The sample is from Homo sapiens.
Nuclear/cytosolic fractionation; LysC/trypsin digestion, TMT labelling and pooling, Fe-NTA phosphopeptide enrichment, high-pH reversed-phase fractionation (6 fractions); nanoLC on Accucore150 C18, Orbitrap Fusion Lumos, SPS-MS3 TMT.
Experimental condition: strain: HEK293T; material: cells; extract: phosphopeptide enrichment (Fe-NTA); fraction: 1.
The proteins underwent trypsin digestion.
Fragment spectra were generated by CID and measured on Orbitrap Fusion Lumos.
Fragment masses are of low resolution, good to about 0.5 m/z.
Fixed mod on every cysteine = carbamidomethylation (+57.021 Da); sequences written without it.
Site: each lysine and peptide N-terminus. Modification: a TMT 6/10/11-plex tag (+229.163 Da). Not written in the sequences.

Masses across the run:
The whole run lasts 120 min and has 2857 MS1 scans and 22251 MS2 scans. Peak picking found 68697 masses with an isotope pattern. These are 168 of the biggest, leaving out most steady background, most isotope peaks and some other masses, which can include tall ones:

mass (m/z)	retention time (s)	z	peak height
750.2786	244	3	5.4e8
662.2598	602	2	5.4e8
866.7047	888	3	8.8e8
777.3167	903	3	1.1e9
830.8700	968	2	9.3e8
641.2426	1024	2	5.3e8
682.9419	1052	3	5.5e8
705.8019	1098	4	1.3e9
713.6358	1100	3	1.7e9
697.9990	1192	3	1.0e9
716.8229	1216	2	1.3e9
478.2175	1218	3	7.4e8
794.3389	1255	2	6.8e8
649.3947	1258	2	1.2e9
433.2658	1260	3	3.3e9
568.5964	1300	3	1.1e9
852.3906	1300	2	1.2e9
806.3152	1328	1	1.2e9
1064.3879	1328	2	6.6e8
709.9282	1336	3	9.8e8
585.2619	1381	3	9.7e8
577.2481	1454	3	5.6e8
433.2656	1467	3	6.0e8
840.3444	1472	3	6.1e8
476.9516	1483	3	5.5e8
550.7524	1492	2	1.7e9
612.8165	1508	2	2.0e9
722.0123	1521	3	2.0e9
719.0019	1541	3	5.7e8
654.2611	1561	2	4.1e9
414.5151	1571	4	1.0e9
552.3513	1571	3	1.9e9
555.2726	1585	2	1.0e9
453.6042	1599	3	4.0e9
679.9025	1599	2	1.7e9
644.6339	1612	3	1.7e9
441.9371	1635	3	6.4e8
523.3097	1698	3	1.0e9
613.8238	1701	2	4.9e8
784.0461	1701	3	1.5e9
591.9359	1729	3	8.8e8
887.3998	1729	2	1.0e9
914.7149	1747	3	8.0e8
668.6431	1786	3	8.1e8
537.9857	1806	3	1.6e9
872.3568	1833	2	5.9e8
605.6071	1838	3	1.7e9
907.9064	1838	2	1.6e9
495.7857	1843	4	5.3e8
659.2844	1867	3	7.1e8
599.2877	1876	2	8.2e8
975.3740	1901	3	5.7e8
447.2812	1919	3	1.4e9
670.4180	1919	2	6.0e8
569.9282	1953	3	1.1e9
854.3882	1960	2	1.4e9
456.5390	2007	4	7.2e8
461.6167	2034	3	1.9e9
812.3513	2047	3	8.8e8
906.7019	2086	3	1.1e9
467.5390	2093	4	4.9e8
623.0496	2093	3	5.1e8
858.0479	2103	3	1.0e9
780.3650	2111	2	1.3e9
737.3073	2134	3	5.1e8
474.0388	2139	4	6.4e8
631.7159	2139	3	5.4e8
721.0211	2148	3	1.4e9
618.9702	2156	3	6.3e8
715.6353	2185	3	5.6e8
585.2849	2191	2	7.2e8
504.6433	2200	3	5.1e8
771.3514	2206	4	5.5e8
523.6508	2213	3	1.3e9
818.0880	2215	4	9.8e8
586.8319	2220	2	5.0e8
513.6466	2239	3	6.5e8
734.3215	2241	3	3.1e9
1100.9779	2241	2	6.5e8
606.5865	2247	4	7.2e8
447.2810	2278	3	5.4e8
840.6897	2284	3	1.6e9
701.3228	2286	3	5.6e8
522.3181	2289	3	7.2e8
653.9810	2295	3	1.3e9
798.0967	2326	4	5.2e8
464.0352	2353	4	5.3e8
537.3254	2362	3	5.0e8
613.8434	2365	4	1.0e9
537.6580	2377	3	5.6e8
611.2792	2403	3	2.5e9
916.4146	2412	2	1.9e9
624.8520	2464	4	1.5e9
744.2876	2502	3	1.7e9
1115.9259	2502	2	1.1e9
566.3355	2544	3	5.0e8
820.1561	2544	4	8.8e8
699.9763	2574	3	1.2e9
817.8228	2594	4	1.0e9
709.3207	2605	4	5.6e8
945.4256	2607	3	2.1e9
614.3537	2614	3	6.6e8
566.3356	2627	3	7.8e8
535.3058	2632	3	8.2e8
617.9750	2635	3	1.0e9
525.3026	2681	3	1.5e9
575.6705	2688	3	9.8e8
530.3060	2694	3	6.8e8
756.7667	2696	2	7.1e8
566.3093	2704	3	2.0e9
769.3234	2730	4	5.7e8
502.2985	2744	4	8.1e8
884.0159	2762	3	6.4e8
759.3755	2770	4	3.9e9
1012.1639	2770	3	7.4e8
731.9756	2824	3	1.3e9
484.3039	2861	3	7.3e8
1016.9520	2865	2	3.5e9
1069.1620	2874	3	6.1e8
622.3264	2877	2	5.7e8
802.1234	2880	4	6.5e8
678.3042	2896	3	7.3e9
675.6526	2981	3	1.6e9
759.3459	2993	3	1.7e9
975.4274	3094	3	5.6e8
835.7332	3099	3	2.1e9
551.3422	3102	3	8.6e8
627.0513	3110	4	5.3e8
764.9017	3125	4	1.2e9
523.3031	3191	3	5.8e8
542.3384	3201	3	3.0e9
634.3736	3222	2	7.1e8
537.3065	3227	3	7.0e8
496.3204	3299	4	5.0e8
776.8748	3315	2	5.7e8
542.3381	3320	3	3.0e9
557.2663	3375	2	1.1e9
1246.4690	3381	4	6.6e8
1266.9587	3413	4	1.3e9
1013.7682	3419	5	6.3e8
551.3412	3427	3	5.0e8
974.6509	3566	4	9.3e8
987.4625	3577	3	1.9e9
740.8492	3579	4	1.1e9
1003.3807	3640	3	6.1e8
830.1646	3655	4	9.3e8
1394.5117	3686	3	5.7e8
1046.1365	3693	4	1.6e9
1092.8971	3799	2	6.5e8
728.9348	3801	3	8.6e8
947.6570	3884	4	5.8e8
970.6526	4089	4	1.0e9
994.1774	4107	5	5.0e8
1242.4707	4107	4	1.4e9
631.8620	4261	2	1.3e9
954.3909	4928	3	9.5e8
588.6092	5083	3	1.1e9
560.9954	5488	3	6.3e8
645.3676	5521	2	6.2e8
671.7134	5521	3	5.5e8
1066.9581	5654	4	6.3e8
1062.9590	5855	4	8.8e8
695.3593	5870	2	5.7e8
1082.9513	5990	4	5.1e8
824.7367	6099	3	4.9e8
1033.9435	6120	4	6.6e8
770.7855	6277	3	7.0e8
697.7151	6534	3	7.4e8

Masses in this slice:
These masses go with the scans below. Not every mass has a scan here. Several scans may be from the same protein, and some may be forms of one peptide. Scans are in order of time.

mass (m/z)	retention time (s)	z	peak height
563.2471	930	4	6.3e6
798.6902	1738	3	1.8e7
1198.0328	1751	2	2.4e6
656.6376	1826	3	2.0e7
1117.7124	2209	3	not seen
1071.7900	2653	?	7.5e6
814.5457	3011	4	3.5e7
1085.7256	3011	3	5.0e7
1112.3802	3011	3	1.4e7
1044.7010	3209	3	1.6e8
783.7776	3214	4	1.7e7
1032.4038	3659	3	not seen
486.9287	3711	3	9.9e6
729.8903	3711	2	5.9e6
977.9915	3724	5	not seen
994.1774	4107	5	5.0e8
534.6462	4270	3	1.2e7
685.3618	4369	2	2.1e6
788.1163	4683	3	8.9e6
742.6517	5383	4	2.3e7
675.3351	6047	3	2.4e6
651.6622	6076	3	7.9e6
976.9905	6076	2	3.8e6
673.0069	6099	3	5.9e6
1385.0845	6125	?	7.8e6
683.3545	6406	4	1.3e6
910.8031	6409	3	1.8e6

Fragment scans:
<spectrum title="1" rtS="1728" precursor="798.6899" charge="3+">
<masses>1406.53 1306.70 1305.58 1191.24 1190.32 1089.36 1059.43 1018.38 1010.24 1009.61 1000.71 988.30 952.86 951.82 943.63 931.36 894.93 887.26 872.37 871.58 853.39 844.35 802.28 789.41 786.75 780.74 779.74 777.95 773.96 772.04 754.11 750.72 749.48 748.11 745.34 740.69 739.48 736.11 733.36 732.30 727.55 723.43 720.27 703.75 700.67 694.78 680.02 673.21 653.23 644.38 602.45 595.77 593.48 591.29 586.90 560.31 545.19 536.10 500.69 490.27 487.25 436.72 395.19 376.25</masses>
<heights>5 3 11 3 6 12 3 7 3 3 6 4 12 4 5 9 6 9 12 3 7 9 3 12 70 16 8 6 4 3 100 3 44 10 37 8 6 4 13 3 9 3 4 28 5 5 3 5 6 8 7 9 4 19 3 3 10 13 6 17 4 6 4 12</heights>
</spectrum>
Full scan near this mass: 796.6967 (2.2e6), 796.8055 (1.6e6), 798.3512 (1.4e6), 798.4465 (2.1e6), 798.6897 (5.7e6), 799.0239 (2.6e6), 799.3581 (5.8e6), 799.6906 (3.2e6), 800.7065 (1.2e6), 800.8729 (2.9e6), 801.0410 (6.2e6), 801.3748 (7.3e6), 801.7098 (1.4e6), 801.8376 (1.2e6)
Candidate peptides:
#1 EGGEAEESATDTTS(ph)ETNK (confidence 95%)
Assigned peaks:
376.25	y1
395.19	y5-98^2
490.27	y2
545.19	b9^2 or y7^2
586.90	b10-18^2
591.29	y3
595.77	b10^2
644.38	b11-18^2 or y9-18^2
673.21	b5
694.78	b12-18^2
703.75	b12^2
720.27	y4
732.30	y11^2
745.34	b13-18^2
748.11	y12-98^2
754.11	b13^2
789.41	y5-98
802.28	b6
853.39	b15-98^2
887.26	y5
931.36	b7
988.30	y6
1089.36	y7 or b9
1190.32	b10
1191.24	b10 isotope
1305.58	y9 or b11
1406.53	b12

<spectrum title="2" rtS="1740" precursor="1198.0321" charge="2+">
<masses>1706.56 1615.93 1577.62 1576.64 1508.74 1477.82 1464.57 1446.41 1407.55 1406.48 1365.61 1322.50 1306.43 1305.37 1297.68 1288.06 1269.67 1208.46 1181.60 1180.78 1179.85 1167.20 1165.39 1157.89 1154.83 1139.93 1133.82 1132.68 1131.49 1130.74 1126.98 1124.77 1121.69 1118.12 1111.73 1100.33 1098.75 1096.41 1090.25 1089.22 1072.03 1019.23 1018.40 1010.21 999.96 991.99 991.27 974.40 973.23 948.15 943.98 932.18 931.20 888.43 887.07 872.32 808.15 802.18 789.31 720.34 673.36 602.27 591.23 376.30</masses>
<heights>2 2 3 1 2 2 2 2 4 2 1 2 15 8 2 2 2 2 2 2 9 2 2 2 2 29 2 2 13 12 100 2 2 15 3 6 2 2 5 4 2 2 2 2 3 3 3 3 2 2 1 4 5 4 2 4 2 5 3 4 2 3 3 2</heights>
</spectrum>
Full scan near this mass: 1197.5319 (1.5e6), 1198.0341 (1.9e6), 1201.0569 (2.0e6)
Candidate peptides:
#1 EGGEAEESATDTTS(ph)ETNK via the M+1 peak (confidence 85%)
Assigned peaks:
591.23	y3
602.27	b4
720.34	y4
789.31	y5-98
802.18	b6
931.20	b7
991.27	y7-98
1406.48	b12
1576.64	b14-98

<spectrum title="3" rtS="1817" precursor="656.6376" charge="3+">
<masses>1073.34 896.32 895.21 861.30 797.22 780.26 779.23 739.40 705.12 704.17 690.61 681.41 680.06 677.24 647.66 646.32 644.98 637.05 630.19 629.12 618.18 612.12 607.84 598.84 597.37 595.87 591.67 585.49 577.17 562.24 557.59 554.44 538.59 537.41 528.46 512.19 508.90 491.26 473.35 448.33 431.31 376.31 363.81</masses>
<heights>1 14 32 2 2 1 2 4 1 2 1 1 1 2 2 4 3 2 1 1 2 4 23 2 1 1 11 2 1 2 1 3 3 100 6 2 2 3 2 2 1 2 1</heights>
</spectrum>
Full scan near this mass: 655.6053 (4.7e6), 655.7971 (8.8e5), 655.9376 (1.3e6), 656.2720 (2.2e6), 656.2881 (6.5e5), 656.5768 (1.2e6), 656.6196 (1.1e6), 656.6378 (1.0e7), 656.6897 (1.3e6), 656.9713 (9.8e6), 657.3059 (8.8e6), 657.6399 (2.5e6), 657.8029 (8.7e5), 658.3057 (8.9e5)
Candidate peptides:
#1 NESS(ph)PAPPDSDADK (confidence 70%)
#2 NES(ph)SPAPPDSDADK (confidence 15%)
#3 NESSPAPPDS(ph)DADK (confidence 10%)
Assigned peaks (best match):
376.31	y1
491.26	y2
537.41	y8^2
562.24	y3
646.32	b10^2
895.21	b6
896.32	b6 isotope

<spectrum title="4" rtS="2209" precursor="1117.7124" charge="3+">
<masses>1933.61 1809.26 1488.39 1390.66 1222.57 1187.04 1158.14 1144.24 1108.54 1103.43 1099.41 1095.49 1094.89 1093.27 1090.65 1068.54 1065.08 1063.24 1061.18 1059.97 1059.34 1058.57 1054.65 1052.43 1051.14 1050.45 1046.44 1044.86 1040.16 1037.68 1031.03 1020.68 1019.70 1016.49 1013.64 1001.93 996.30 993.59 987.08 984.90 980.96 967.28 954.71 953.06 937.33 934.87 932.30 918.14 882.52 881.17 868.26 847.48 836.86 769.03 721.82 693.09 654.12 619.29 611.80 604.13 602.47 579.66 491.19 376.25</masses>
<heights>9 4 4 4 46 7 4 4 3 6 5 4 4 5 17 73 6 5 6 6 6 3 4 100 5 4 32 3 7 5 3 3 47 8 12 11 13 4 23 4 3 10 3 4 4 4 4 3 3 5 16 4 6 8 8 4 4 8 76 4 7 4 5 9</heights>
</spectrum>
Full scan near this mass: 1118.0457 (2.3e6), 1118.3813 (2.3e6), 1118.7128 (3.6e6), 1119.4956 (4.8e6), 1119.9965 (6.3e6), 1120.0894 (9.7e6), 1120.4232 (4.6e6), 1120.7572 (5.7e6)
Candidate peptides:
#1 GHDDDVS(ph)S(ph)T(ph)S(ph)EDDGYPEDM(ox)DQDK (confidence 90%)
Assigned peaks:
376.25	y1
491.19	y2
611.80	y8^2
619.29	y3
654.12	b4
721.82	y10^2
769.03	b5
836.86	y12^2
868.26	b6
881.17	y5
934.87	b14-98^2
937.33	b7-98
984.90	y14^2
996.30	y6
1016.49	b15-98^2 or y22-18^3
1187.04	b18-98^2
1222.57	y8
1488.39	b22^2

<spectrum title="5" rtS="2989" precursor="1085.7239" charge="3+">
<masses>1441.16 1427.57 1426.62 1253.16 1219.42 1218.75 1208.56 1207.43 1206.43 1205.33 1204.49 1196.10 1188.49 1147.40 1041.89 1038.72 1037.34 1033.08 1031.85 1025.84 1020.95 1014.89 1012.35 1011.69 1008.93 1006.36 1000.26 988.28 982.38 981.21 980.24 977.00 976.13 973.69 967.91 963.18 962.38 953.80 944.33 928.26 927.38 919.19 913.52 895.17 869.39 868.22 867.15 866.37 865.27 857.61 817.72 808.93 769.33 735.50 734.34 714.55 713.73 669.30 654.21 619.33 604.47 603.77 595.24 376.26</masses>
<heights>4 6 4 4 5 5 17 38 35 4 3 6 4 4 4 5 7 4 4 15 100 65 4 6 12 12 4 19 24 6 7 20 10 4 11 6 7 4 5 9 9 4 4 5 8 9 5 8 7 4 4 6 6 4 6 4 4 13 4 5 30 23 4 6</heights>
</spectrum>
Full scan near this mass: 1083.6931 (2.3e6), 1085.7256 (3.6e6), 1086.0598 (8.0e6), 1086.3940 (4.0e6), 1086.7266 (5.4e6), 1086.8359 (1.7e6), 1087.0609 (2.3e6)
Compared with scan 4, the neutral mass is about 95.97 Da lighter. Shared peaks include scan 4's b4, b5, b6, y1 and y3.
Candidate peptides:
#1 GHDDDVS(ph)S(ph)TS(ph)EDDGYPEDMDQDK (confidence 50%)
#2 GHDDDVS(ph)ST(ph)S(ph)EDDGYPEDMDQDK (confidence 20%)
#3 GHDDDVSS(ph)T(ph)S(ph)EDDGYPEDMDQDK (confidence 15%)
#4 GHDDDVS(ph)S(ph)T(ph)SEDDGYPEDMDQDK (confidence 10%)
Assigned peaks (best match):
376.26	y1
619.33	y3
654.21	b4
713.73	y10^2
734.34	y4
769.33	b5
808.93	b12-98^2
857.61	b12^2
865.27	y5
866.37	b13-98^2
868.22	b6
962.38	y6-18
967.91	y14-18^2
976.13	b15-98^2
977.00	y14^2
980.24	y6
1188.49	y8-18
1205.33	b9-98
1206.43	y8
1426.62	y10

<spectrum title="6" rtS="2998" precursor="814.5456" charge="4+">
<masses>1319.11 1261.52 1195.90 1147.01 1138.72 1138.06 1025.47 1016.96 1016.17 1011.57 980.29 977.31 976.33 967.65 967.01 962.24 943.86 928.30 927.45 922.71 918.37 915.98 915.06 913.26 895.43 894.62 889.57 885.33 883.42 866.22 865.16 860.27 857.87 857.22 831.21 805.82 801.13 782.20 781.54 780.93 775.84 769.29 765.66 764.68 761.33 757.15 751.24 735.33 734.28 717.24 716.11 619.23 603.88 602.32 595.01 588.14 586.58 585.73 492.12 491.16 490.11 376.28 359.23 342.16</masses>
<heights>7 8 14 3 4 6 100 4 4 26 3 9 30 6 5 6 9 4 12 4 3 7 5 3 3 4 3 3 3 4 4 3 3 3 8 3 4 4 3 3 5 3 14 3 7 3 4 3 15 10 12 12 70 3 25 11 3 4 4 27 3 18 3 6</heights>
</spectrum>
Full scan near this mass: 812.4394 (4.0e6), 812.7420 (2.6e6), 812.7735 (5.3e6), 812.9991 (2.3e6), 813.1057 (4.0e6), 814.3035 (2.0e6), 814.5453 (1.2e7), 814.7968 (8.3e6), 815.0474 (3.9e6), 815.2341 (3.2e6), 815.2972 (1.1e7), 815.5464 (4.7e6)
Candidate peptides:
#1 GHDDDVS(ph)S(ph)TS(ph)EDDGYPEDMDQDK (confidence 45%)
#2 GHDDDVS(ph)S(ph)T(ph)SEDDGYPEDMDQDK (confidence 20%)
#3 GHDDDVS(ph)ST(ph)S(ph)EDDGYPEDMDQDK (confidence 15%)
#4 GHDDDVSS(ph)T(ph)S(ph)EDDGYPEDMDQDK (confidence 15%)
Assigned peaks (best match):
376.28	y1
491.16	y2
492.12	y2 isotope
603.88	y8^2
619.23	y3
734.28	y4
735.33	y4 isotope
769.29	b5
857.87	b12^2
866.22	b13-98^2
894.62	b14-98^2
943.86	b14^2
976.33	b15-98^2
980.29	y6
1025.47	b15^2
1147.01	b18-98^2
1195.90	b18^2
1261.52	b19^2

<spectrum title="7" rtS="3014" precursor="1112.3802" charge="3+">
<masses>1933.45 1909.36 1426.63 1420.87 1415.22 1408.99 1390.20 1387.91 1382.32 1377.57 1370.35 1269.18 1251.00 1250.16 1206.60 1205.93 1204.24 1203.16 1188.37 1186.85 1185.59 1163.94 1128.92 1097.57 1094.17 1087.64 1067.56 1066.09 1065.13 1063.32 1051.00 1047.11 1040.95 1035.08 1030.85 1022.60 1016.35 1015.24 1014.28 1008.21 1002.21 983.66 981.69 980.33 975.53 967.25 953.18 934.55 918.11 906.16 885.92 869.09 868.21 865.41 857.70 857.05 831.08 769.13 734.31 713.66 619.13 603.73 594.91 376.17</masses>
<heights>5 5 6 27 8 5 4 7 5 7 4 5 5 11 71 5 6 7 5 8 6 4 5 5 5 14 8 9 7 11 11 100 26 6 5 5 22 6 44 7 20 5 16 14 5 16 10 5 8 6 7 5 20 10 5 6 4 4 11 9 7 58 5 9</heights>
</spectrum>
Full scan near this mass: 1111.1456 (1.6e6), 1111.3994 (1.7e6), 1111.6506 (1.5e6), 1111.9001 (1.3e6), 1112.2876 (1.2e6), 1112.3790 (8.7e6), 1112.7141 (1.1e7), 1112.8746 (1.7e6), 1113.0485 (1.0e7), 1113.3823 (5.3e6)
Candidate peptides: not identified

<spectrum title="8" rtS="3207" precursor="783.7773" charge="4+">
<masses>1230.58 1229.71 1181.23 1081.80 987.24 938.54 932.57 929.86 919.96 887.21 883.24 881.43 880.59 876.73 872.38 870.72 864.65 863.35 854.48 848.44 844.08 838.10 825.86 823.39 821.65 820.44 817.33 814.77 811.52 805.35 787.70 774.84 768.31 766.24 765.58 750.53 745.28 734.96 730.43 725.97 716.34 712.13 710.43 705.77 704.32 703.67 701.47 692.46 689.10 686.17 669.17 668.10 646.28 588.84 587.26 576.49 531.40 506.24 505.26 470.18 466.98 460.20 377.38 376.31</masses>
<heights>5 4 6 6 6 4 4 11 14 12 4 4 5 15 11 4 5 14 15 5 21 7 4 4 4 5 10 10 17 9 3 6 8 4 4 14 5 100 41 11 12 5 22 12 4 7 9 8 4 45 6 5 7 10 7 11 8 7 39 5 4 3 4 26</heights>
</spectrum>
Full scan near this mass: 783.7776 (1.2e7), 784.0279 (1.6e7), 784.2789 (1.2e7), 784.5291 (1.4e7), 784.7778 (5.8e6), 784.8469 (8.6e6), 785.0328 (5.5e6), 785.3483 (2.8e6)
Candidate peptides:
#1 EVEEFS(ph)EDDDEDDS(ph)DDS(ph)EAEK (confidence 95%)
Assigned peaks:
376.31	y1
377.38	y1 isotope
505.26	y2
506.24	y2 isotope
531.40	b7-98^2
576.49	y3
587.26	b3
701.47	y10-98^2
716.34	b4
750.53	y10^2
768.31	b11-98^2
814.77	y11^2
817.33	b11^2
823.39	y12-98^2
825.86	b12-98^2
854.48	y5-18
863.35	b5
872.38	y5 or y12^2
929.86	y13^2
938.54	y14-98^2

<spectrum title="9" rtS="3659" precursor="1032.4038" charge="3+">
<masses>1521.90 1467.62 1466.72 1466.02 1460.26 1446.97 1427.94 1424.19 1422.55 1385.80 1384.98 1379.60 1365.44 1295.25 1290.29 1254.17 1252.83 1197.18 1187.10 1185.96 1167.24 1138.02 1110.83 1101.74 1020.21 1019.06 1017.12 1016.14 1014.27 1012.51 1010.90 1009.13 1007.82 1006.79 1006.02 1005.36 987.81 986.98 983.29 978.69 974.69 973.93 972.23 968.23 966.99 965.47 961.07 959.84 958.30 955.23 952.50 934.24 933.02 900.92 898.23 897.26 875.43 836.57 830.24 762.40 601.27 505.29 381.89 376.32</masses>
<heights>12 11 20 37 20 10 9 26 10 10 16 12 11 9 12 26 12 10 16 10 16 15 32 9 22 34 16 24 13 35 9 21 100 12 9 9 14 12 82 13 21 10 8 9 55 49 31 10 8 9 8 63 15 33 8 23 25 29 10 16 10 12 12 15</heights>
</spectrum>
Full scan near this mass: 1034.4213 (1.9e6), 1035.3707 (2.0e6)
Candidate peptides:
#1 M(ox)AGQEIPEEGREVEEFS(ph)EDDDEDD (confidence 99%)
Assigned peaks:
505.29	b3
762.40	b5
836.57	b13^2
875.43	b6
900.92	b14^2
965.47	b15^2
972.23	b7
1019.06	y8
1020.21	y8 isotope
1110.83	y18^2
1138.02	b18-98^2
1167.24	y19^2
1187.10	b18^2
1197.18	y10-98
1295.25	y10
1424.19	y11 or b22^2

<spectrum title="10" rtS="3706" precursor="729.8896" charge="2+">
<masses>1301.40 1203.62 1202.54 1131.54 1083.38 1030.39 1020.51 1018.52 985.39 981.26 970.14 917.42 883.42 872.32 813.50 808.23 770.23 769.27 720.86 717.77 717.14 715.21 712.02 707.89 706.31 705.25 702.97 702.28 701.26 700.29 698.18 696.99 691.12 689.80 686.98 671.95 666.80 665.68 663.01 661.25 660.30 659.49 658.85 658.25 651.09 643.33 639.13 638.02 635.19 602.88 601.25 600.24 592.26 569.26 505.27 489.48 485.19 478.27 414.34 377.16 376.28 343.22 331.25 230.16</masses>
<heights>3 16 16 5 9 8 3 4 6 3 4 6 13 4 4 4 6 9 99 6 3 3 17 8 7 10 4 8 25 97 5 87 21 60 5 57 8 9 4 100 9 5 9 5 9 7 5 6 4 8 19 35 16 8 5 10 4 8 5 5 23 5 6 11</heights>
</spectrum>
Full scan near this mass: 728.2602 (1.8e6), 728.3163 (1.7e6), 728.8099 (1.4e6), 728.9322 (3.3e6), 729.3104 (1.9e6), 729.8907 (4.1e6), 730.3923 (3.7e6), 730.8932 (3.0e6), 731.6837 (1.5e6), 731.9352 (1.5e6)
Candidate peptides:
#1 TFNS(ph)PNLK (confidence 98%)
Assigned peaks:
331.25	b1
376.28	y1
377.16	y1 isotope
478.27	b2
489.48	y2
592.26	b3
661.25	b4-98
700.29	y4
701.26	y4 isotope
720.86	prec-18^2
769.27	y5-98
770.23	y5-98 isotope
872.32	b6-98
883.42	y6-98
985.39	b7-98
1030.39	y7-98
1083.38	b7

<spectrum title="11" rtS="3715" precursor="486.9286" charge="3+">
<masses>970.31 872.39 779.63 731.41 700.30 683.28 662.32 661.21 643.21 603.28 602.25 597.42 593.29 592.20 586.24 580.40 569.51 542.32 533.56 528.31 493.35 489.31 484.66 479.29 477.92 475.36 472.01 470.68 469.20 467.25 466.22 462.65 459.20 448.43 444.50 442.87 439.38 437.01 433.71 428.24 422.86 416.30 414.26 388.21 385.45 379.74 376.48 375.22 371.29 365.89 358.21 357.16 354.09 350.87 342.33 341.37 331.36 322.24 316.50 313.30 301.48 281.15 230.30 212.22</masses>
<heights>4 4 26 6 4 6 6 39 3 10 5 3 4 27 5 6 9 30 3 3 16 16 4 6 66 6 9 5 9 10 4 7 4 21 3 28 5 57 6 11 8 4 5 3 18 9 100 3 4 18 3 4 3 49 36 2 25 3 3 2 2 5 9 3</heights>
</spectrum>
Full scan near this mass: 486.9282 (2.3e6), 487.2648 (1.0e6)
The same neutral mass as scan 10, in a different charge state and at about the same time. Shared peaks include scan 10's b2, b3, y1, y2 and y4.
Candidate peptides:
#1 TFNS(ph)PNLK (confidence 99%)
Assigned peaks:
331.36	b4-98^2 or b1
350.87	y4^2
376.48	y1
379.74	b5-98^2
385.45	y5-98^2
437.01	b6-98^2
477.92	b2
489.31	y2
493.35	b7-98^2
542.32	b7^2
592.20	b3
593.29	b3 isotope
603.28	y3
661.21	b4-98
662.32	b4-98 isotope
700.30	y4
872.39	b6-98
970.31	b6

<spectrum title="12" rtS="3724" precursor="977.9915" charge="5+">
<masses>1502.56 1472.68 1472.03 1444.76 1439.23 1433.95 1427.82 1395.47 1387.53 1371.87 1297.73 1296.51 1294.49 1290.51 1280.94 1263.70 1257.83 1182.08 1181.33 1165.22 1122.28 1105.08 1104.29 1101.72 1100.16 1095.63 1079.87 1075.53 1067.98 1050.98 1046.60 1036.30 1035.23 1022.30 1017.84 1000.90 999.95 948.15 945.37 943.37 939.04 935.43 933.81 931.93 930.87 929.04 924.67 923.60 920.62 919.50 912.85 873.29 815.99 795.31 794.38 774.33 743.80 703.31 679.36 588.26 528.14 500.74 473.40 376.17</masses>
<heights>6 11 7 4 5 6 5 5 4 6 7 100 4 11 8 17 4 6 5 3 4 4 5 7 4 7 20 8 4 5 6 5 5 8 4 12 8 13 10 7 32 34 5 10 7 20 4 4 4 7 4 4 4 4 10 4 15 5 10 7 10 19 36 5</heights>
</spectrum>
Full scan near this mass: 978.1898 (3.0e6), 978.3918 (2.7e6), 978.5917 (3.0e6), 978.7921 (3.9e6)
Candidate peptides:
#1 LGGDEDGYEEEEDENS(ph)RQS(ph)EDDDS(ph)ETEKPEADDPK (confidence 60%)
#2 LGGDEDGYEEEEDENS(ph)RQS(ph)EDDDSET(ph)EKPEADDPK (confidence 10%)
Assigned peaks (best match):
473.40	y2
500.74	y7^2
588.26	y3
679.36	y8^2
703.31	y4
774.33	y5
794.38	y10^2
873.29	b7
1079.87	y23-98^3
1280.94	b20-98^2
1294.49	b10
1296.51	b28^3

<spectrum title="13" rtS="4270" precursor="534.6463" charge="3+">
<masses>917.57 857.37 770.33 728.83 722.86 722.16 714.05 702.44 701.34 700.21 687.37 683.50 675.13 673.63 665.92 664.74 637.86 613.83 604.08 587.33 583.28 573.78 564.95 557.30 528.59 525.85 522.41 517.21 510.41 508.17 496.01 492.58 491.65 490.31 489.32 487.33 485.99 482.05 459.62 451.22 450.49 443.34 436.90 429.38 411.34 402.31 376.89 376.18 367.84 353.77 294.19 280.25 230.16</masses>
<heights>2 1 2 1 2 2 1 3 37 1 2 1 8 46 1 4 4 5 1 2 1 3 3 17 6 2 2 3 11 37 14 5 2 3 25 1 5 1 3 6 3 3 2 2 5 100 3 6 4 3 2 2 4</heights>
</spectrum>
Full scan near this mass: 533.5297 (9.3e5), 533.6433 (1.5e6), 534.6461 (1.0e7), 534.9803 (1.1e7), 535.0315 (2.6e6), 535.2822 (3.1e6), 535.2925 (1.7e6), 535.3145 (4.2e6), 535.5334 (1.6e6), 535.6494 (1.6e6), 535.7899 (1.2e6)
Candidate peptides:
#1 KFS(ph)PDLK (confidence 99%)
Assigned peaks:
367.84	b2^2
376.18	y1
402.31	b3-98^2
489.32	y2
490.31	y2 isotope
508.17	y6^2
557.30	b5^2
564.95	b6-98^2
613.83	b6^2
701.34	y4
702.44	y4 isotope

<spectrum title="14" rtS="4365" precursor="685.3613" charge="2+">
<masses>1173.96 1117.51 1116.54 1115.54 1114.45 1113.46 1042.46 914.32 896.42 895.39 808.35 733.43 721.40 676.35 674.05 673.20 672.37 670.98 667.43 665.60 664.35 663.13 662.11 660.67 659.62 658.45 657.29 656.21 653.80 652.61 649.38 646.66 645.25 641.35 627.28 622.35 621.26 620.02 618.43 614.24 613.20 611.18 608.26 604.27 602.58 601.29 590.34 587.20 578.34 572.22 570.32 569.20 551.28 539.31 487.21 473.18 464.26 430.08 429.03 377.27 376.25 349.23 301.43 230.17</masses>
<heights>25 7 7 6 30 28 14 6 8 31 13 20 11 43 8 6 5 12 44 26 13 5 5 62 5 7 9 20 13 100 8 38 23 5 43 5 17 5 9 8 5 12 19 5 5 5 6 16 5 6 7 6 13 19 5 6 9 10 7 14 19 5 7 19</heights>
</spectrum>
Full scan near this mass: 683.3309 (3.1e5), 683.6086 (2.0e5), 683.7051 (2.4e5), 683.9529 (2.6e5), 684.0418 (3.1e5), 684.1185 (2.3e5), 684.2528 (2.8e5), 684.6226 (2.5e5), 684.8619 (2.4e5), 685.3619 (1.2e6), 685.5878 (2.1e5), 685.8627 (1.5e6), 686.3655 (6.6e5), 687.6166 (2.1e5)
Candidate peptides:
#1 FSSLS(ph)YK (confidence 99%)
Assigned peaks:
349.23	a1
376.25	y1
464.26	b2
539.31	y2
551.28	b3
608.26	y3-98
664.35	b4
676.35	prec-18^2
721.40	y4-98
733.43	b5-98
808.35	y5-98
895.39	y6-98

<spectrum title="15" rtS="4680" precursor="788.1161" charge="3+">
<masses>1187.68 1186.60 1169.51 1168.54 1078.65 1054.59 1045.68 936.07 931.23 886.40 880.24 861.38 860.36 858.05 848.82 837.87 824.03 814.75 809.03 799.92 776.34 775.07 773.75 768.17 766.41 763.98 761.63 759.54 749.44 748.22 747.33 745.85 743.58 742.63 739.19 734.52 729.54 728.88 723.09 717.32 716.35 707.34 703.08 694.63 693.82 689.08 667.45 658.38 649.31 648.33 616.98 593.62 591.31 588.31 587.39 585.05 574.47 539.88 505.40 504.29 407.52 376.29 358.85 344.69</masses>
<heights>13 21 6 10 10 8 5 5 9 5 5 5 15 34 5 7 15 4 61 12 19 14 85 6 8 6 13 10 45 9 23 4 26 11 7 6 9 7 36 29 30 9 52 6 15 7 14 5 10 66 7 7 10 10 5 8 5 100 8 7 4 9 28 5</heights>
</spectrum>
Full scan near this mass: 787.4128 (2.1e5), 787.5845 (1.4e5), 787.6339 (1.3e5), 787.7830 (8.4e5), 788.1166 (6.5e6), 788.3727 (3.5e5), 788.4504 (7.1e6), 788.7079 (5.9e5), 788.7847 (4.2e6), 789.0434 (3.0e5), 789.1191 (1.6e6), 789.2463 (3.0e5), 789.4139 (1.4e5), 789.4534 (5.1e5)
Candidate peptides:
#1 EKARCAELEEALQK (confidence 45%)
Assigned peaks:
344.69	y4^2
358.85	b2^2
376.29	y1
504.29	y2
716.35	b2
759.54	a3
773.75	b9^2
824.03	y12^2
837.87	b10^2

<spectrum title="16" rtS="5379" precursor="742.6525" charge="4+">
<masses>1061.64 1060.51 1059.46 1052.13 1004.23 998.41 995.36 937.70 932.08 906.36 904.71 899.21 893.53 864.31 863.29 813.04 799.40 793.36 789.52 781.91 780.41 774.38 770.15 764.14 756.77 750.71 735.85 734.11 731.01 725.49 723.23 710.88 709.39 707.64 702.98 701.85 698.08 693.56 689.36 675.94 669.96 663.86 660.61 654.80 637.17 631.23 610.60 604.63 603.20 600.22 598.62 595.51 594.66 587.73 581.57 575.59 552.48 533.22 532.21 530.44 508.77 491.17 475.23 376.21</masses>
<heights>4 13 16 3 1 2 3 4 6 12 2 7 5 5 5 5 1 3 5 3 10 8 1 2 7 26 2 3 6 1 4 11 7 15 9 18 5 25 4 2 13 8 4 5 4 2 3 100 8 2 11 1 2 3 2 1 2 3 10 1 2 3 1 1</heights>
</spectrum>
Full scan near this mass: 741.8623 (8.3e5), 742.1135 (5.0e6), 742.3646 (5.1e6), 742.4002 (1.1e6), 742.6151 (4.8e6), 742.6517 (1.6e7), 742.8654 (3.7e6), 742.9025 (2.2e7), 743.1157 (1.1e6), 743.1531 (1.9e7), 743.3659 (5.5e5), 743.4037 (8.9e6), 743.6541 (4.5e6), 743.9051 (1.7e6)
Candidate peptides:
#1 GVTIPYRPKPSSS(ph)PVIFAGGQDR (confidence 70%)
#2 GVTIPYRPKPSS(ph)SPVIFAGGQDR (confidence 15%)
#3 GVTIPYRPKPS(ph)SSPVIFAGGQDR (confidence 10%)
Assigned peaks (best match):
532.21	y5
533.22	y5 isotope
603.20	y6
604.63	b13-98^3 or y11-18^2
707.64	b16-98^3
780.41	b18-98^3
863.29	y8
906.36	b13-98^2
1059.46	y10
1060.51	y10 isotope

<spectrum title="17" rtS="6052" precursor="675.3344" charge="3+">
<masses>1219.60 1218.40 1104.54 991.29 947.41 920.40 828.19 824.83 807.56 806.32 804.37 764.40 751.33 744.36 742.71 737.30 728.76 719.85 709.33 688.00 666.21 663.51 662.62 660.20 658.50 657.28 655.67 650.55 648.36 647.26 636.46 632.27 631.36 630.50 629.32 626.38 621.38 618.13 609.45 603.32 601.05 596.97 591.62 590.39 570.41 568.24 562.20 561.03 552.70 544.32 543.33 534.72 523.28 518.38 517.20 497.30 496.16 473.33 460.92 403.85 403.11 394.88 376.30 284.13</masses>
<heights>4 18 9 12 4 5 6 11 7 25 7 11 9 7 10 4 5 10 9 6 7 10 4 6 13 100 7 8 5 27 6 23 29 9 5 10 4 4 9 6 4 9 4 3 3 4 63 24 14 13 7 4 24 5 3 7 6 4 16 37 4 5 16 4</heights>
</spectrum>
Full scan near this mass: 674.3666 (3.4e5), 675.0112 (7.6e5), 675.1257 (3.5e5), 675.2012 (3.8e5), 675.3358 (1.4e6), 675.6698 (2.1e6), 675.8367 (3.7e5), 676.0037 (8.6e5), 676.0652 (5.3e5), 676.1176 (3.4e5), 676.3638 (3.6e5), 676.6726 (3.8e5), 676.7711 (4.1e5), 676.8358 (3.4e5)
Candidate peptides:
#1 SNST(ph)EYLNPWFK (confidence 45%)
#2 SNS(ph)TEYLNPWFK (confidence 20%)
#3 SNSTEY(ph)LNPWFK (confidence 20%)
#4 S(ph)NSTEYLNPWFK (confidence 10%)
Assigned peaks (best match):
376.30	y1
403.11	a2
403.85	y4^2
460.92	y5^2
496.16	b6^2
517.20	y6^2
523.28	y2
552.70	b7^2
561.03	b8-98^2
609.45	b9-98^2
663.51	y8^2
709.33	y3
742.71	b10-18^2 or b10-17^2
751.33	b10^2
806.32	y4
824.83	b11^2
828.19	b5
920.40	y5
991.29	b6
1104.54	b7
1218.40	b8
1219.60	b8 isotope

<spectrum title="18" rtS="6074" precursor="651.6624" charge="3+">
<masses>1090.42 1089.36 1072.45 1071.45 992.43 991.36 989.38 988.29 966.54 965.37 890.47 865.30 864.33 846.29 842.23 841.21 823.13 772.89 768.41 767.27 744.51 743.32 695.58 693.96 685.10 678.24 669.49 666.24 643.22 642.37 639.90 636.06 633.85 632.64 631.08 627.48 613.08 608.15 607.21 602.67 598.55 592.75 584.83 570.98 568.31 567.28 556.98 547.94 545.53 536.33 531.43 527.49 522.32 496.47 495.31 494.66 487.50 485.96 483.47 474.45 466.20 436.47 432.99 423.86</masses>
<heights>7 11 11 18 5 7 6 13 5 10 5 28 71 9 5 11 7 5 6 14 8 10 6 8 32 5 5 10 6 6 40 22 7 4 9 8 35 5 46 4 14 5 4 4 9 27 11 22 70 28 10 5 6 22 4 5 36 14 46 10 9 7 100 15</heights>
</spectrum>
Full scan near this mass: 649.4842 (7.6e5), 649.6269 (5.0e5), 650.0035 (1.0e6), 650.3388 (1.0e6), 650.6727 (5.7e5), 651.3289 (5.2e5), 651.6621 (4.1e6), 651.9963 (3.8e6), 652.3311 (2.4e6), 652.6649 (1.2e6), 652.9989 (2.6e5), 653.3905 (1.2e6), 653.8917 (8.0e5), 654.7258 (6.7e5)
Candidate peptides:
#1 VPS(ph)FTFTPTVTYQR (confidence 85%)
#2 VPSFT(ph)FTPTVTYQR (confidence 10%)
Assigned peaks (best match):
432.99	y7^2
466.20	y3
483.47	y8^2
536.33	b7-18^2
545.53	b7^2
556.98	y9^2
567.28	y4
568.31	y4 isotope
607.21	y10^2
642.37	b4-98
666.24	y5
743.32	b5-98
767.27	y6
768.41	y6 isotope
841.21	b5
842.23	b5 isotope
846.29	y7-18
864.33	y7
865.30	y7 isotope
890.47	b6-98
965.37	y8
966.54	y8 isotope
988.29	b6
989.38	b6 isotope
991.36	b7-98
992.43	b7-98 isotope
1089.36	b7
1090.42	b7 isotope

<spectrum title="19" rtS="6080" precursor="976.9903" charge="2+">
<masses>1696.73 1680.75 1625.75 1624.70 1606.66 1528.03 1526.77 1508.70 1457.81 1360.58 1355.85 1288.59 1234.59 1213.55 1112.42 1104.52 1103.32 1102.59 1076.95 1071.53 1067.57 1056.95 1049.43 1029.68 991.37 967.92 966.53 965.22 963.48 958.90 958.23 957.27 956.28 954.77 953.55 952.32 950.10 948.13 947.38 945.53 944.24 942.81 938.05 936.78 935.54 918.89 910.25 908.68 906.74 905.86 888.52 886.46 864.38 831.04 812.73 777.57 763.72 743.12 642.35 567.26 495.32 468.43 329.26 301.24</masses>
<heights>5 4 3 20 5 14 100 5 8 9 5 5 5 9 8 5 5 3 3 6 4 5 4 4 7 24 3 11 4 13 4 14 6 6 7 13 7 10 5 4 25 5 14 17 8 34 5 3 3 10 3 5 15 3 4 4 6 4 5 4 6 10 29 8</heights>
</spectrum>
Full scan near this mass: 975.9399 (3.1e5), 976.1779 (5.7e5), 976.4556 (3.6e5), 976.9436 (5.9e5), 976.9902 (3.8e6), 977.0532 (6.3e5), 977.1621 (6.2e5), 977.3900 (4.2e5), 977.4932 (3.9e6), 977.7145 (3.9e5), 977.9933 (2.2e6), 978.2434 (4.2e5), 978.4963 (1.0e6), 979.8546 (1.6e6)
The same neutral mass as scan 18, at another charge and at about the same time. Recurring here: that scan's y4, y7 and y8.
Candidate peptides:
#1 VPS(ph)FTFTPTVTYQR (confidence 99%)
Assigned peaks:
301.24	a1
329.26	b1
495.32	b3-98
567.26	y4
642.35	b4-98
812.73	y13^2
864.38	y7
947.38	y8-18
965.22	y8
967.92	prec-18^2
991.37	b7-98
1071.53	b7-18
1112.42	y9
1213.55	y10
1288.59	b10-98
1360.58	y11
1526.77	y13-98
1606.66	y13-18
1624.70	y13
1625.75	y13 isotope
1680.75	b13-98

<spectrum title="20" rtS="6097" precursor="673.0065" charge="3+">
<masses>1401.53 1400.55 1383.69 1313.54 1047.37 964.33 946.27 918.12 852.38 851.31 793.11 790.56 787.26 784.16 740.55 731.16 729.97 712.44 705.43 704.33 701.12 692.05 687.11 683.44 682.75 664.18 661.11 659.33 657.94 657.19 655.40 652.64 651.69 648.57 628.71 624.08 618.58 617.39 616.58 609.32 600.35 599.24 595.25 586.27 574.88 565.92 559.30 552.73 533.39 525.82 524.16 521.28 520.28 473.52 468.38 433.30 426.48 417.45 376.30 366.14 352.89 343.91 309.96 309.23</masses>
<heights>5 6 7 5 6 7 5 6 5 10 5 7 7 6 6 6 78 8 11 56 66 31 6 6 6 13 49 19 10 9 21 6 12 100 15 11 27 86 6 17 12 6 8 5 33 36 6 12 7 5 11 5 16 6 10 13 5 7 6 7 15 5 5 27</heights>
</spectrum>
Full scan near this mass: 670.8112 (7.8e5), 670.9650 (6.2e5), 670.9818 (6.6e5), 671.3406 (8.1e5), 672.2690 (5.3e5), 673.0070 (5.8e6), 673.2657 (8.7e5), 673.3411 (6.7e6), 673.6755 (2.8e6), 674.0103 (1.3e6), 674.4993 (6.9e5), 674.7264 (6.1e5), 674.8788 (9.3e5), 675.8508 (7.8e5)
Candidate peptides:
#1 GYSFS(ph)LTTFSPSGK (confidence 70%)
#2 GYSFSLT(ph)TFSPSGK (confidence 20%)
Assigned peaks (best match):
309.23	y4^2
352.89	y5^2
376.30	y1
433.30	y2
520.28	y3
521.28	y3 isotope
524.16	b7-18^2
533.39	b7^2
574.88	b8-18^2 or y9-18^2
600.35	y4-17
617.39	y4
618.58	y4 isotope
648.57	b9-18^2
651.69	b10-98^2
657.19	b9^2
692.05	y11-98^2 or b10-18^2
701.12	b10^2
704.33	y5
705.43	y5 isotope
793.11	b12^2
851.31	b5 or y6
964.33	b6
1047.37	b7-18
1313.54	b9
1400.55	b10
1401.53	b10 isotope

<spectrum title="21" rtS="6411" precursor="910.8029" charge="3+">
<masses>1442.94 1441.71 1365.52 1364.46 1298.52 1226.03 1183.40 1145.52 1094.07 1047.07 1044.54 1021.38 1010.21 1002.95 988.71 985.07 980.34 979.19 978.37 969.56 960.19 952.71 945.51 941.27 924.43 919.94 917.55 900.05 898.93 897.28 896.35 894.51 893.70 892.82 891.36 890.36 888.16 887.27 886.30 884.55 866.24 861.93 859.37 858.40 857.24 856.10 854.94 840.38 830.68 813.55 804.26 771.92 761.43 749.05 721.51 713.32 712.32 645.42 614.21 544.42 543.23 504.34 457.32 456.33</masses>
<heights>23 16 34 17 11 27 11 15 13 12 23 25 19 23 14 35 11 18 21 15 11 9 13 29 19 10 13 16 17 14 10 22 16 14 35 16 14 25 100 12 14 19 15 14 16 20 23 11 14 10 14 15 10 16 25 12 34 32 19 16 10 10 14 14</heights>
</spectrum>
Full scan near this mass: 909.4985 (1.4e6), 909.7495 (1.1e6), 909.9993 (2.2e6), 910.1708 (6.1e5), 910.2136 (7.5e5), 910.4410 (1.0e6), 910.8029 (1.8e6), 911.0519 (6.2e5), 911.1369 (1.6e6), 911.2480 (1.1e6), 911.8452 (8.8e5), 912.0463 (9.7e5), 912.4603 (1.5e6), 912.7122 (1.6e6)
Candidate peptides:
#1 LDHINFPVFEPST(ph)PDPAPAK (confidence 85%)
#2 LDHINFPVFEPS(ph)TPDPAPAK (confidence 5%)
Assigned peaks (best match):
544.42	y3
645.42	y10^2
712.32	y5
713.32	y5 isotope
721.51	b10^2
813.55	b12^2
854.94	b13-98^2
924.43	y7
952.71	b14^2
969.56	b6
1010.21	b15^2
1441.71	b10

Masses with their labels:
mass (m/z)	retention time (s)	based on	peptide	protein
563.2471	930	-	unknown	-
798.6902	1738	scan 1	EGGEAEESATDTTS(ph)ETNK	PAG1
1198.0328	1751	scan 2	EGGEAEESATDTTS(ph)ETNK via the M+1 peak	PAG1
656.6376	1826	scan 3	NESS(ph)PAPPDSDADK (site uncertain)	SMG8
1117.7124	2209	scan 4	GHDDDVS(ph)S(ph)T(ph)S(ph)EDDGYPEDM(ox)DQDK	WBP11
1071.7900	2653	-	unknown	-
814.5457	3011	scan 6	GHDDDVS(ph)S(ph)TS(ph)EDDGYPEDMDQDK (site uncertain)	WBP11
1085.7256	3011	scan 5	GHDDDVS(ph)S(ph)TS(ph)EDDGYPEDMDQDK (site uncertain)	WBP11
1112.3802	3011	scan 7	unknown	-
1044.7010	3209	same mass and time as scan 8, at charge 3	EVEEFS(ph)EDDDEDDS(ph)DDS(ph)EAEK	WBP11
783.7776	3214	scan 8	EVEEFS(ph)EDDDEDDS(ph)DDS(ph)EAEK	WBP11
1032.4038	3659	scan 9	M(ox)AGQEIPEEGREVEEFS(ph)EDDDEDD	WBP11
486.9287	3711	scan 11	TFNS(ph)PNLK	ROBO1
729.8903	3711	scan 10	TFNS(ph)PNLK	ROBO1
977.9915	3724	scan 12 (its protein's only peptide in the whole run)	LGGDEDGYEEEEDENS(ph)RQS(ph)EDDDS(ph)ETEKPEADDPK (uncertain)	SAP30BP, if the peptide is right (rests on one peptide)
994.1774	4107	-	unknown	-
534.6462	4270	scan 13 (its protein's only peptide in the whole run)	KFS(ph)PDLK	DGCR8 (rests on one peptide)
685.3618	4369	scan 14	FSSLS(ph)YK	PAG1
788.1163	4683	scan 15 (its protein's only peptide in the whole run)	EKARCAELEEALQK (only a guess)	CIT, if the peptide is right (rests on one peptide)
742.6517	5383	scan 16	GVTIPYRPKPSSS(ph)PVIFAGGQDR (site uncertain)	PCBP2
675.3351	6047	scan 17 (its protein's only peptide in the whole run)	SNST(ph)EYLNPWFK (site uncertain)	ADAM22 (rests on one peptide)
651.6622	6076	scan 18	VPS(ph)FTFTPTVTYQR (site uncertain)	ROBO1
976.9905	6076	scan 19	VPS(ph)FTFTPTVTYQR	ROBO1
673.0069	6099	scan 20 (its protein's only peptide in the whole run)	GYSFS(ph)LTTFSPSGK (site uncertain)	PSMA2 (rests on one peptide)
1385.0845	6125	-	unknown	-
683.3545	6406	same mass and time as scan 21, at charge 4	LDHINFPVFEPST(ph)PDPAPAK (site uncertain)	SMG8
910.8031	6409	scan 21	LDHINFPVFEPST(ph)PDPAPAK (site uncertain)	SMG8

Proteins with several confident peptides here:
- Scans 1, 2 and 14: 2 peptides of Phosphoprotein associated with glycosphingolipid-enriched microdomains 1 (PAG1, Q9NWQ8). These scans cover residues 275-292 and 294-300 of its 432 residues.
- Scans 3 and 21: 2 peptides of Nonsense-mediated mRNA decay factor SMG8 (SMG8, Q8ND04). These scans cover residues 645-678 of its 991 residues.
- Scans 4, 5, 6, 8 and 9: 3 peptides of WW domain-binding protein 11 (WBP11, Q9Y2W2). These scans cover residues 244-266 and 337-368 of its 641 residues.
- Scans 10, 11, 18 and 19: 2 peptides of Roundabout homolog 1 (ROBO1, Q9Y6N7). These scans cover residues 938-951 and 1052-1059 of its 1651 residues.